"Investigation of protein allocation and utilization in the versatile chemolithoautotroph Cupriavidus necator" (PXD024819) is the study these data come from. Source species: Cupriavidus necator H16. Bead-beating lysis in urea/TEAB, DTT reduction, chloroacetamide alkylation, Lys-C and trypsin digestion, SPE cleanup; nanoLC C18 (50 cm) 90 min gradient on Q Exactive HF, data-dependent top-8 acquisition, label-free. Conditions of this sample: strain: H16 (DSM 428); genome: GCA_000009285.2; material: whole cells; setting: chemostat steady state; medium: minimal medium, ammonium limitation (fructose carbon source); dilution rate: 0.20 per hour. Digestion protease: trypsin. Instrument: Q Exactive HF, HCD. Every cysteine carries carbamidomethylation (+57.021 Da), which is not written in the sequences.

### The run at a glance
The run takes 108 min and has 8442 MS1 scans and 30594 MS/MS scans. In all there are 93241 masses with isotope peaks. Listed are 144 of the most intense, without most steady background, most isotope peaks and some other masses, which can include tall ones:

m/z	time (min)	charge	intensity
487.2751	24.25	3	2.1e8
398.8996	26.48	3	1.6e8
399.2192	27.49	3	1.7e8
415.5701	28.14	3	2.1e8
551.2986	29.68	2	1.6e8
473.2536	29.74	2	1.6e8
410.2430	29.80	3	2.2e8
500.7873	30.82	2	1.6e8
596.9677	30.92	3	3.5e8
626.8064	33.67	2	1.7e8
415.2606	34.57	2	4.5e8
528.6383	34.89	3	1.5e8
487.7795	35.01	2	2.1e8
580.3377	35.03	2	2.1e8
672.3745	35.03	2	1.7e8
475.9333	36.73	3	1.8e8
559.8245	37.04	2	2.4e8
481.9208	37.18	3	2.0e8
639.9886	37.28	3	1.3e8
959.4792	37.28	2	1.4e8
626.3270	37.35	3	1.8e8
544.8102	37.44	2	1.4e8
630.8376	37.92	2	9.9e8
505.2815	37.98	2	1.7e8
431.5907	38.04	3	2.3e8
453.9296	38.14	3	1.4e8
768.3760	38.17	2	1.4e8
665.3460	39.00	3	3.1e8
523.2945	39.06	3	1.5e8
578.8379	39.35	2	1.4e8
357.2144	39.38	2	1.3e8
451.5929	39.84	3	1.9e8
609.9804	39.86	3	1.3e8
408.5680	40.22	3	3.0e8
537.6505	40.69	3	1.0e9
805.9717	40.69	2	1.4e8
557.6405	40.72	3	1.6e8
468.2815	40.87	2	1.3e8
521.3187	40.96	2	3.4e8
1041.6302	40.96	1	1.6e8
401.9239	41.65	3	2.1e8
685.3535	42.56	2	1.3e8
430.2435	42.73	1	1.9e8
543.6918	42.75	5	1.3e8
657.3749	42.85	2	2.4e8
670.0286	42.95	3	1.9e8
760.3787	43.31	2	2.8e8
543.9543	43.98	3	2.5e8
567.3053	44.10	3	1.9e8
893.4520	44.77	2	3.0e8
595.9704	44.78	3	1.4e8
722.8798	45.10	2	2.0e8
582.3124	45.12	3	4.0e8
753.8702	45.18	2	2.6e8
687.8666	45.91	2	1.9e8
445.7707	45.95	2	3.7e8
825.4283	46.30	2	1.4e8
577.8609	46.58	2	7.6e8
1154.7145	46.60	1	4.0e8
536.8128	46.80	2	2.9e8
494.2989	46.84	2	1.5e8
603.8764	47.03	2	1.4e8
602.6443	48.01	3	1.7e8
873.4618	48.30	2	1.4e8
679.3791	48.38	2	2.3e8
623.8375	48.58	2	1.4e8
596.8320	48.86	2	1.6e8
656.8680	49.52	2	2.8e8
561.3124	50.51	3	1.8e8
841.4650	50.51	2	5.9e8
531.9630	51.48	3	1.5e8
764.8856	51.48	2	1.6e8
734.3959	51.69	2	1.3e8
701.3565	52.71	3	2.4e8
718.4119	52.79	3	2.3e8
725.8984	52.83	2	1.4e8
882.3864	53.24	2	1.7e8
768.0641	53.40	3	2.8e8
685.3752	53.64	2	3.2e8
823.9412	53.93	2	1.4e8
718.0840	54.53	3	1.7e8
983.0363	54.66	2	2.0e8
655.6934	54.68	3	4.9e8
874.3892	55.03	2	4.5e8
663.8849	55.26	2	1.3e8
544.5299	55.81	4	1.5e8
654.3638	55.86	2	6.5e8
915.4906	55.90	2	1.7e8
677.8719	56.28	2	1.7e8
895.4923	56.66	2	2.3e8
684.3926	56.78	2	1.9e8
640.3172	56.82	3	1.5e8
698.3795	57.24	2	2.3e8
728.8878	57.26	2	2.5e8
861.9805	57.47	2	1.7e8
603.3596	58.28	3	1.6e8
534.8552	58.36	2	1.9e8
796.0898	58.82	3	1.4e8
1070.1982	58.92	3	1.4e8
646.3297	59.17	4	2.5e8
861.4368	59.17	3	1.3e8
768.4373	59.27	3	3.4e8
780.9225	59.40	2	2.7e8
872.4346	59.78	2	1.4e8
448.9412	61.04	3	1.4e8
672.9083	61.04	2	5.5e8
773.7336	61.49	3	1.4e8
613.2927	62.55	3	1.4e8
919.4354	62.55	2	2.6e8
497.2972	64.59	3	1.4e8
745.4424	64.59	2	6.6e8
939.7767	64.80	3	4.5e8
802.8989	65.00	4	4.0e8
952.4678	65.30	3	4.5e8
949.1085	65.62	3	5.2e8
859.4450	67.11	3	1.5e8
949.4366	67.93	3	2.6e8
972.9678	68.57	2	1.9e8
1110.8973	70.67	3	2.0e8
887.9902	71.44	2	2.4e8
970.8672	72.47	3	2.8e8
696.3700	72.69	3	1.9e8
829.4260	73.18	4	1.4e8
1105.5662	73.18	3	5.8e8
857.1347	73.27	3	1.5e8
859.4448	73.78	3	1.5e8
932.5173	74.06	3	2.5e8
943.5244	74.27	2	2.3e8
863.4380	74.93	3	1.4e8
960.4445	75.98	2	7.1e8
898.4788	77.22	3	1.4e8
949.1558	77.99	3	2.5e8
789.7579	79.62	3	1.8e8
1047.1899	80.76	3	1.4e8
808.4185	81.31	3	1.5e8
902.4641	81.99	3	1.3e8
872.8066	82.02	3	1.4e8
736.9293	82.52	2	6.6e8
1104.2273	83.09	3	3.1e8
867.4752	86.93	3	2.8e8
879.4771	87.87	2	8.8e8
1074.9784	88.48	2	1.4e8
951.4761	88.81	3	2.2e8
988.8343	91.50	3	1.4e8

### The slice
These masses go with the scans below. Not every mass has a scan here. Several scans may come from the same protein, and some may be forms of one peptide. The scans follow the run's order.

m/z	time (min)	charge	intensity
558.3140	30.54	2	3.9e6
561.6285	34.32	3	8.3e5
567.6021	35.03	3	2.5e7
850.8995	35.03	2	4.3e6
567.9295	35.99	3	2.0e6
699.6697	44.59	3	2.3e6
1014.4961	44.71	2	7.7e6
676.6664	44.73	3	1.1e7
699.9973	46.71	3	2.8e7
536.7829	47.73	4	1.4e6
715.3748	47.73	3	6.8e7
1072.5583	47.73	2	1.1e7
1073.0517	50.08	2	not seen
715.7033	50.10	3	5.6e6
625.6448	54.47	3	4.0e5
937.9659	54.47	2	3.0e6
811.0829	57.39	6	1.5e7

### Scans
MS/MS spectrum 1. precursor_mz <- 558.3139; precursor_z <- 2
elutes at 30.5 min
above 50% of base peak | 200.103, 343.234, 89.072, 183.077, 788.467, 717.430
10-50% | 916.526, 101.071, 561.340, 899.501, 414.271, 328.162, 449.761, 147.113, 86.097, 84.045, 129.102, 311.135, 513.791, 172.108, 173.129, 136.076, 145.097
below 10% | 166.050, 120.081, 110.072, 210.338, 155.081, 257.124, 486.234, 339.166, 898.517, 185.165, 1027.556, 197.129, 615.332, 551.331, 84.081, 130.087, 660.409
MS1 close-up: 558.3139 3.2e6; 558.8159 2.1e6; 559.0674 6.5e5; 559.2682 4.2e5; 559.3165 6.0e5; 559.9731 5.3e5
Possible peptides:
#1 AQQAGVFAPVK, probability 99%
From: ABC-type transporter, periplasmic component: FeTfamily (H16_A0759, Q0KDL4)
Peaks accounted for: Q-NH3 immonium at 84.045, K-NH3 immonium at 84.081, Q immonium at 101.071, F immonium at 120.081, y1-H2O at 129.102, y1-NH3 at 130.087, y1 at 147.113, a2 at 172.108, b2-NH3 at 183.077, int PV at 197.129, b2 at 200.103, int QQ at 257.124, b3-NH3 at 311.135, b3 at 328.162, y3 at 343.234, y4 at 414.271, y5 at 561.340, y6 at 660.409, y7 at 717.430, y8 at 788.467, y9-NH3 at 899.501, y9 at 916.526, y10-NH3 at 1027.556

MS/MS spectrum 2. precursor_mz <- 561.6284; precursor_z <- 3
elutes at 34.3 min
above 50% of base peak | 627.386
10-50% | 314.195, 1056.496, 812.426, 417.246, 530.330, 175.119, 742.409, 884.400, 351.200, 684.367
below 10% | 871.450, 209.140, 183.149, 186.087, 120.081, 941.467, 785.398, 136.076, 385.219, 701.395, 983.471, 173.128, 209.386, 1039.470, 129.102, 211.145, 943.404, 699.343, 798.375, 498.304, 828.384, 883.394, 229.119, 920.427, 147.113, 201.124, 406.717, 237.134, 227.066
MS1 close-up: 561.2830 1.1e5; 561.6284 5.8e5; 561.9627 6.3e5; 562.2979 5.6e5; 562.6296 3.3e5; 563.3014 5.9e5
Possible peptides:
#1 IN[+0.9840]RIEGQEDPLLER, probability 99%
From: ABC-type transporter, periplasmic component: FeTfamily (H16_A0759, Q0KDL4)
Peaks accounted for: y1 at 175.119, int PL-CO at 183.149, int GQ at 186.087, a2 at 201.124, int PL at 211.145, b2 at 229.119, y5²⁺ at 314.195, b3 at 385.219, b7²⁺ at 406.717, y3 at 417.246, b4 at 498.304, y4 at 530.330, y5 at 627.386, b6 at 684.367, y6 at 742.409, y13²⁺ at 785.398, b7 at 812.426, y7 at 871.450, b8 at 941.467, b9-NH3 at 1039.470, b9 at 1056.496

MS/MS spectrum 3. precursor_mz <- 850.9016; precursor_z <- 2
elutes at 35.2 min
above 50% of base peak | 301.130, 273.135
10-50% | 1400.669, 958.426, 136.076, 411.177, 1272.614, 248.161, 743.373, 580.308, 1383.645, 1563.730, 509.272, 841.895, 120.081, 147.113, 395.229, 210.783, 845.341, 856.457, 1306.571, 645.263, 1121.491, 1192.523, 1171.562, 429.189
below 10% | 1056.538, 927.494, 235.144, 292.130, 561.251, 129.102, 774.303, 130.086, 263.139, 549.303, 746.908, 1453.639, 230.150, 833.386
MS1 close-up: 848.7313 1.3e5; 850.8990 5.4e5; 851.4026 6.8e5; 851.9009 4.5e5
Possible peptides:
#1 HYQTDEALYANFTK, probability 99%
From: ABC-type transporter, periplasmic component: FeTfamily (H16_A0759, Q0KDL4)
Peaks accounted for: F immonium at 120.081, y1-H2O at 129.102, y1-NH3 at 130.086, Y immonium at 136.076, y1 at 147.113, y2-H2O at 230.150, y2 at 248.161, a2 at 273.135, int YQ at 292.130, b2 at 301.130, y3 at 395.229, b3-H2O at 411.177, b3 at 429.189, y4 at 509.272, b9²⁺ at 561.251, y5 at 580.308, b5 at 645.263, y6 at 743.373, b6 at 774.303, precursor-H2O²⁺ at 841.895, b7 at 845.341, y7 at 856.457, y8 at 927.494, b8 at 958.426, y9 at 1056.538, b9 at 1121.491, y10 at 1171.562, b10 at 1192.523, y11 at 1272.614, b11 at 1306.571, y12-NH3 at 1383.645, y12 at 1400.669, b12 at 1453.639, y13 at 1563.730

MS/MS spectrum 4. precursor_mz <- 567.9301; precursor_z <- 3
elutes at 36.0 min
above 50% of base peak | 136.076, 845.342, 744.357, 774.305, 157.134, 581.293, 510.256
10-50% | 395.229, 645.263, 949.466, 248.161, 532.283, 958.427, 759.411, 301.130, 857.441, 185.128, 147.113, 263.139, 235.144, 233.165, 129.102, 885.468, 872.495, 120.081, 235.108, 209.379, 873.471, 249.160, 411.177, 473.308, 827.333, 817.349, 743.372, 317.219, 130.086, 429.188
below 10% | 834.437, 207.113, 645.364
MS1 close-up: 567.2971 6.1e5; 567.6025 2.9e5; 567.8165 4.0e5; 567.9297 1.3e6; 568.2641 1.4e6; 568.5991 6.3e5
Against scan 3, the neutral mass is about 0.98 Da heavier. The peaks in common include that scan's b3, b5, b6, b7, b8, y1, y2 and y3. Shifted by that mass: scan 3's y4 to 510.256, y5 to 581.293, y6 to 744.357, y7 to 857.441.
Possible peptides:
#1 HYQTDEALYAN[+0.9840]FTK, probability 99%
From: ABC-type transporter, periplasmic component: FeTfamily (H16_A0759, Q0KDL4)
Peaks accounted for: F immonium at 120.081, y1-H2O at 129.102, y1-NH3 at 130.086, Y immonium at 136.076, y1 at 147.113, int AL-CO at 157.134, int AL at 185.128, int YA-CO at 207.113, int YA at 235.108, y2 at 248.161, b2 at 301.130, y3 at 395.229, b3-H2O at 411.177, b3 at 429.188, y4 at 510.256, y5 at 581.293, b5 at 645.263, y6 at 744.357, b6 at 774.305, a7 at 817.349, b7-H2O at 827.333, b7 at 845.342, y7 at 857.441, b8 at 958.427

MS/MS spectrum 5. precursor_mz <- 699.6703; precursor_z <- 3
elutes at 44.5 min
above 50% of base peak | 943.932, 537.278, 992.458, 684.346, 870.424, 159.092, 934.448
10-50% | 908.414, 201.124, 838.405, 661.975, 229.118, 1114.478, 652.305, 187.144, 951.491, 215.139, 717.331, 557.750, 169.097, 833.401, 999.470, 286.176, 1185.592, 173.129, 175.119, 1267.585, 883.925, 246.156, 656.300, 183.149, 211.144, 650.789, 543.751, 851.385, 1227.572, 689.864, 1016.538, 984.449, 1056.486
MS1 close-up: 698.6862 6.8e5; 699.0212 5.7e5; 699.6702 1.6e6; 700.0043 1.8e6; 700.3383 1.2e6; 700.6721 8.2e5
Possible peptides:
#1 IPANYRDPNGEWFGFSAR, probability 99%
From: ABC-type transporter, periplasmic component: FeTfamily (H16_A0759, Q0KDL4)
Peaks accounted for: W immonium at 159.092, int PA at 169.097, y1 at 175.119, a2 at 183.149, b2 at 211.144, y2 at 246.156, y5 at 537.278, y17³⁺ at 661.975, y6 at 684.346, int PANYRD at 717.331, y14²⁺ at 851.385, y7 at 870.424, y15²⁺ at 908.414, y16²⁺ at 943.932, y17²⁺ at 992.458, y8 at 999.470, y9 at 1056.486, b11 at 1227.572, y11 at 1267.585

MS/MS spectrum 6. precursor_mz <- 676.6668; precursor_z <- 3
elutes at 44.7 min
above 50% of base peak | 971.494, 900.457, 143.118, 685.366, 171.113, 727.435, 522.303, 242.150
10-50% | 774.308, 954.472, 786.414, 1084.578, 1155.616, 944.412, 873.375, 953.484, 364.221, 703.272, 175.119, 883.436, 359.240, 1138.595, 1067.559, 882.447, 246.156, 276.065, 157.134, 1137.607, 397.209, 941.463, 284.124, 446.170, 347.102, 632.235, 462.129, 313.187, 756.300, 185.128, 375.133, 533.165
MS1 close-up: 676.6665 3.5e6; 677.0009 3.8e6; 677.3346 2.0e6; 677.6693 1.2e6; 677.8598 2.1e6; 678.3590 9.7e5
Possible peptides:
#1 AVAAGECDVAIANTYYIAR, probability 99%
From: ABC-type transporter, periplasmic component: FeTfamily (H16_A0759, Q0KDL4)
Peaks accounted for: a2 at 143.118, int AI-CO at 157.134, b2 at 171.113, y1 at 175.119, int AI at 185.128, b3 at 242.150, y2 at 246.156, int CD at 276.065, b4 at 313.187, int GEC at 347.102, y3 at 359.240, int CDV at 375.133, int CDVA at 446.170, int GECD at 462.129, y4 at 522.303, y5 at 685.366, b8-H2O at 756.300, b8 at 774.308, y6 at 786.414, b9 at 873.375, y7-H2O at 882.447, y7-NH3 at 883.436, y7 at 900.457, b10 at 944.412, y8-H2O at 953.484, y8-NH3 at 954.472, y8 at 971.494, y9-NH3 at 1067.559, y9 at 1084.578, y10-H2O at 1137.607, y10-NH3 at 1138.595, y10 at 1155.616

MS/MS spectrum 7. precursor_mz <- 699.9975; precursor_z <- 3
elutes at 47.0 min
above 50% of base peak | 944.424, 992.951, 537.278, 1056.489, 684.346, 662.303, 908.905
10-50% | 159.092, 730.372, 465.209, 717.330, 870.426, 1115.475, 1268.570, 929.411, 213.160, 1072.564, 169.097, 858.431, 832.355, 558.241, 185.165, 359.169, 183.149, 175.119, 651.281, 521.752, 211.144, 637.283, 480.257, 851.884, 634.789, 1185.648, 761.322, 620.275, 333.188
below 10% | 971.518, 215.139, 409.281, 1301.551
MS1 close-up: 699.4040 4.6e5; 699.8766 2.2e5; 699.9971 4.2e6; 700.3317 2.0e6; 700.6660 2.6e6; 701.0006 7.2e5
Relative to scan 5, this peptide measures about 0.98 Da heavier. Recurring here: scan 5's b2, y1, y5, y6, y7 and y9. Moved by the same mass, divided by the ion's charge: scan 5's y11 to 1268.570, y14²⁺ to 851.884, y15²⁺ to 908.905, y16²⁺ to 944.424, y17²⁺ to 992.951.
Possible peptides:
#1 IPANYRDPN[+0.9840]GEWFGFSAR, probability 98%
From: ABC-type transporter, periplasmic component: FeTfamily (H16_A0759, Q0KDL4)
Peaks accounted for: W immonium at 159.092, int PA at 169.097, y1 at 175.119, a2 at 183.149, b2 at 211.144, y3 at 333.188, y4 at 480.257, b9²⁺ at 521.752, y5 at 537.278, y11²⁺ at 634.789, y17³⁺ at 662.303, y6 at 684.346, int PANYRD at 717.330, y14²⁺ at 851.884, y7 at 870.426, y15²⁺ at 908.905, y16²⁺ at 944.424, y17²⁺ at 992.951, y9 at 1056.489, y11 at 1268.570

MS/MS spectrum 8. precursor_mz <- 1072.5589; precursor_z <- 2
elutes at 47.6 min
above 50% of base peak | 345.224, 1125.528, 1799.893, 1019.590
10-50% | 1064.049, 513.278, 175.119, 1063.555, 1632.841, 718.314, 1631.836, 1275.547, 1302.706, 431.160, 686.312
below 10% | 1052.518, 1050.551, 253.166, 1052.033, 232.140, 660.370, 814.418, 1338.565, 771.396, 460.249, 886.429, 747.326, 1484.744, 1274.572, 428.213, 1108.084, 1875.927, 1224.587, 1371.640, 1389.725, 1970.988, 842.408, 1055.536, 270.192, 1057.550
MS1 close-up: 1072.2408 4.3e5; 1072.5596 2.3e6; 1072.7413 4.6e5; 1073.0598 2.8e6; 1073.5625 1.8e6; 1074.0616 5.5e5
Possible peptides:
#1 IRNEGANSPADVFITVDIGR, probability 99%
From: ABC-type transporter, periplasmic component: FeTfamily (H16_A0759, Q0KDL4)
Peaks accounted for: y1 at 175.119, y2 at 232.140, b2-NH3 at 253.166, b2 at 270.192, y3 at 345.224, y4 at 460.249, b4 at 513.278, y6 at 660.370, a8 at 814.418, b8 at 842.408, y9 at 1019.590, precursor-H2O²⁺ at 1063.555, precursor-NH3²⁺ at 1064.049, b11 at 1125.528, b12 at 1224.587, y12 at 1302.706, y13 at 1389.725, b14 at 1484.744, y16 at 1631.836, y16 13C at 1632.841, b17 at 1799.893

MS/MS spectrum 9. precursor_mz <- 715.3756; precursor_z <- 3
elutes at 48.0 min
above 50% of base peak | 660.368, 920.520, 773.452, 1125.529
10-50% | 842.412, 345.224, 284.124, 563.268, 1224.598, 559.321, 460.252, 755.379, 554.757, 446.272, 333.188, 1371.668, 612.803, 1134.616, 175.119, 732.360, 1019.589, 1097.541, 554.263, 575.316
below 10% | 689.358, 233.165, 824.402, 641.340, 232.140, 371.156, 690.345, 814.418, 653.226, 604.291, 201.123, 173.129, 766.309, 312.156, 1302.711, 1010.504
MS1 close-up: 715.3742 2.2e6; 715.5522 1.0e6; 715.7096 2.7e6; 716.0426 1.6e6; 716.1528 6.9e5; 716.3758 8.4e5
The same neutral mass as scan 8, at another charge and at about the same time. The peaks in common include that scan's b12, y1, y2, y3, y4, y6, y9 and y12.
Possible peptides:
#1 IRNEGANSPADVFITVDIGR, probability 99%
From: ABC-type transporter, periplasmic component: FeTfamily (H16_A0759, Q0KDL4)
Peaks accounted for: int TV-CO at 173.129, y1 at 175.119, int TV at 201.123, y2 at 232.140, int PAD at 284.124, y3 at 345.224, int SPAD at 371.156, y4 at 460.252, b11-H2O²⁺ at 554.263, b11-NH3²⁺ at 554.757, y5 at 559.321, b11²⁺ at 563.268, b12-NH3²⁺ at 604.291, b12²⁺ at 612.803, b6 at 641.340, y6 at 660.368, b7 at 755.379, y7 at 773.452, a8 at 814.418, b8-H2O at 824.402, b8 at 842.412, y8 at 920.520, b10 at 1010.504, y9 at 1019.589, a11 at 1097.541, b11 at 1125.529, y10 at 1134.616, b12 at 1224.598, y12 at 1302.711, b13 at 1371.668

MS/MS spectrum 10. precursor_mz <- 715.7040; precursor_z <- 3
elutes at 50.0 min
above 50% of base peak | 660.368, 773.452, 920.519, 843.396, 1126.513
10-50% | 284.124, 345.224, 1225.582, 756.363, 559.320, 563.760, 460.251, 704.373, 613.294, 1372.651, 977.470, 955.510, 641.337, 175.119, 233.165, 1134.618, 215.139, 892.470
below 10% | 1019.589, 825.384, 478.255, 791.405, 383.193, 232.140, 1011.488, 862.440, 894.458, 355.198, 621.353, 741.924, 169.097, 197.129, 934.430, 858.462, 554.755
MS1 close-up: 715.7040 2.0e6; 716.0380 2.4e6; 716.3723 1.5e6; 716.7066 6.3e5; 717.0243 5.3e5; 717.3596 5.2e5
Compared with scan 9, the neutral mass is about 0.99 Da heavier. The peaks in common include scan 9's y3, y4, y5, y6, y7, y8, y9 and y10. Moved by the same mass, divided by the ion's charge: that scan's b7 to 756.363, b8 to 843.396, b10 to 1011.488, b11 to 1126.513, b11²⁺ to 563.760.
Possible peptides:
#1 IRNEGAN[+0.9840]SPADVFITVDIGR, probability 95%
From: ABC-type transporter, periplasmic component: FeTfamily (H16_A0759, Q0KDL4)
Peaks accounted for: int PA at 169.097, y1 at 175.119, int IT-H2O at 197.129, int IT at 215.139, y2 at 232.140, int PAD at 284.124, y3 at 345.224, int PADV at 383.193, y4 at 460.251, b11-H2O²⁺ at 554.755, y5 at 559.320, b11²⁺ at 563.760, b12²⁺ at 613.294, b6 at 641.337, y6 at 660.368, b7 at 756.363, y7 at 773.452, b8-H2O at 825.384, b8 at 843.396, y8 at 920.519, b10 at 1011.488, y9 at 1019.589, b11 at 1126.513, y10 at 1134.618, b12 at 1225.582, b13 at 1372.651

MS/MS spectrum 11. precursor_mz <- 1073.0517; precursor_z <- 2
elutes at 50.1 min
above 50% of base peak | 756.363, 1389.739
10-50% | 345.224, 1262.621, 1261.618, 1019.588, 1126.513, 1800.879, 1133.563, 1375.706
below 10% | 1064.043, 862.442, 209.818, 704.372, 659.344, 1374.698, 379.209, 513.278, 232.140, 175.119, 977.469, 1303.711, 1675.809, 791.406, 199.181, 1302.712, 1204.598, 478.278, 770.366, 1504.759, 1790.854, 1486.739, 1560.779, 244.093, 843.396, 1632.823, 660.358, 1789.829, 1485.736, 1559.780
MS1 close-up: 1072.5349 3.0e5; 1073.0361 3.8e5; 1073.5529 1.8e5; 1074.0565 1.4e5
The same neutral mass as scan 10, at another charge and at about the same time. Shared peaks include scan 10's b7, b8, b11, y1, y2, y3 and y9.
Possible peptides:
#1 IRNEGAN[+0.9840]SPADVFITVDIGR, probability 90%
From: ABC-type transporter, periplasmic component: FeTfamily (H16_A0759, Q0KDL4)
Peaks accounted for: y1 at 175.119, y2 at 232.140, int NE at 244.093, y3 at 345.224, b4 at 513.278, b7 at 756.363, b8 at 843.396, y9 at 1019.588, precursor-H2O²⁺ at 1064.043, b11 at 1126.513, y12 at 1302.712, y12 13C at 1303.711, y13 at 1389.739, b14 at 1485.736, b14 13C at 1486.739, y14 at 1504.759, y16 at 1632.823, b17 at 1800.879

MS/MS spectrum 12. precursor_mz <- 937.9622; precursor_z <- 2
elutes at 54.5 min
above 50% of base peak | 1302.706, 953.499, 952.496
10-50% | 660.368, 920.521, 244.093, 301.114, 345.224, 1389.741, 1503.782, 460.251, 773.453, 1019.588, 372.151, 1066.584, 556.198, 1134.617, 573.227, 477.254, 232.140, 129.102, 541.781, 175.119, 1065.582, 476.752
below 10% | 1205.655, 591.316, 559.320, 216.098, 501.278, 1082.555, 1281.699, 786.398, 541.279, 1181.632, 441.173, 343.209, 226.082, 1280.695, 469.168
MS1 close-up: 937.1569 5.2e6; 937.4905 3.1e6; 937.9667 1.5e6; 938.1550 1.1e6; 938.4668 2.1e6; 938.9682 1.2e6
Compared with scan 8, this peptide measures about 269.19 Da lighter. Recurring here: scan 8's y1, y2, y3, y4, y6, y9, y12 and y13. Shifted by that mass: scan 8's b8 to 573.227 (b6 here).
Possible peptides:
#1 NEGANSPADVFITVDIGR, probability 99%
From: ABC-type transporter, periplasmic component: FeTfamily (H16_A0759, Q0KDL4)
Peaks accounted for: y1 at 175.119, a2 at 216.098, b2-H2O at 226.082, y2 at 232.140, b2 at 244.093, b3 at 301.114, y3 at 345.224, b4 at 372.151, y4 at 460.251, b5-NH3 at 469.168, b6-NH3 at 556.198, y5 at 559.320, b6 at 573.227, y6 at 660.368, y7 at 773.453, y8 at 920.521, y9 at 1019.588, y10 at 1134.617, y11 at 1205.655, y12 at 1302.706, y13 at 1389.741, y14 at 1503.782

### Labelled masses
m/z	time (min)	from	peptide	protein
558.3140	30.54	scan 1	AQQAGVFAPVK	ABC-type transporter, periplasmic component: FeTfamily (Q0KDL4)
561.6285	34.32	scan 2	IN[+0.9840]RIEGQEDPLLER	ABC-type transporter, periplasmic component: FeTfamily (Q0KDL4)
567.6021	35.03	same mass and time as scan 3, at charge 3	HYQTDEALYANFTK	ABC-type transporter, periplasmic component: FeTfamily (Q0KDL4)
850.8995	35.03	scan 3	HYQTDEALYANFTK	ABC-type transporter, periplasmic component: FeTfamily (Q0KDL4)
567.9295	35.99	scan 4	HYQTDEALYAN[+0.9840]FTK	ABC-type transporter, periplasmic component: FeTfamily (Q0KDL4)
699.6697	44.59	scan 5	IPANYRDPNGEWFGFSAR	ABC-type transporter, periplasmic component: FeTfamily (Q0KDL4)
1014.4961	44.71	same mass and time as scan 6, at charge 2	AVAAGECDVAIANTYYIAR	ABC-type transporter, periplasmic component: FeTfamily (Q0KDL4)
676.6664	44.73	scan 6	AVAAGECDVAIANTYYIAR	ABC-type transporter, periplasmic component: FeTfamily (Q0KDL4)
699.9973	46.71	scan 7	IPANYRDPN[+0.9840]GEWFGFSAR	ABC-type transporter, periplasmic component: FeTfamily (Q0KDL4)
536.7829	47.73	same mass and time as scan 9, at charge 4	IRNEGANSPADVFITVDIGR	ABC-type transporter, periplasmic component: FeTfamily (Q0KDL4)
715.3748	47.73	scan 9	IRNEGANSPADVFITVDIGR	ABC-type transporter, periplasmic component: FeTfamily (Q0KDL4)
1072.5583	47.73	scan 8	IRNEGANSPADVFITVDIGR	ABC-type transporter, periplasmic component: FeTfamily (Q0KDL4)
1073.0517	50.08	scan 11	IRNEGAN[+0.9840]SPADVFITVDIGR	ABC-type transporter, periplasmic component: FeTfamily (Q0KDL4)
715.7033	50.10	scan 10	IRNEGAN[+0.9840]SPADVFITVDIGR	ABC-type transporter, periplasmic component: FeTfamily (Q0KDL4)
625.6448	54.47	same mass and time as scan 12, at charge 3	NEGANSPADVFITVDIGR	ABC-type transporter, periplasmic component: FeTfamily (Q0KDL4)
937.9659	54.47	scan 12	NEGANSPADVFITVDIGR	ABC-type transporter, periplasmic component: FeTfamily (Q0KDL4)
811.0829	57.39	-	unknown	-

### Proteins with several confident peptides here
- Scans 1, 2, 3, 4, 5, 6, 7, 8, 9, 10, 11 and 12: 7 peptides of ABC-type transporter, periplasmic component: FeTfamily (H16_A0759, Q0KDL4). These scans cover residues 38-51, 57-90, 94-104, 112-129 and 211-229 of its 345 residues.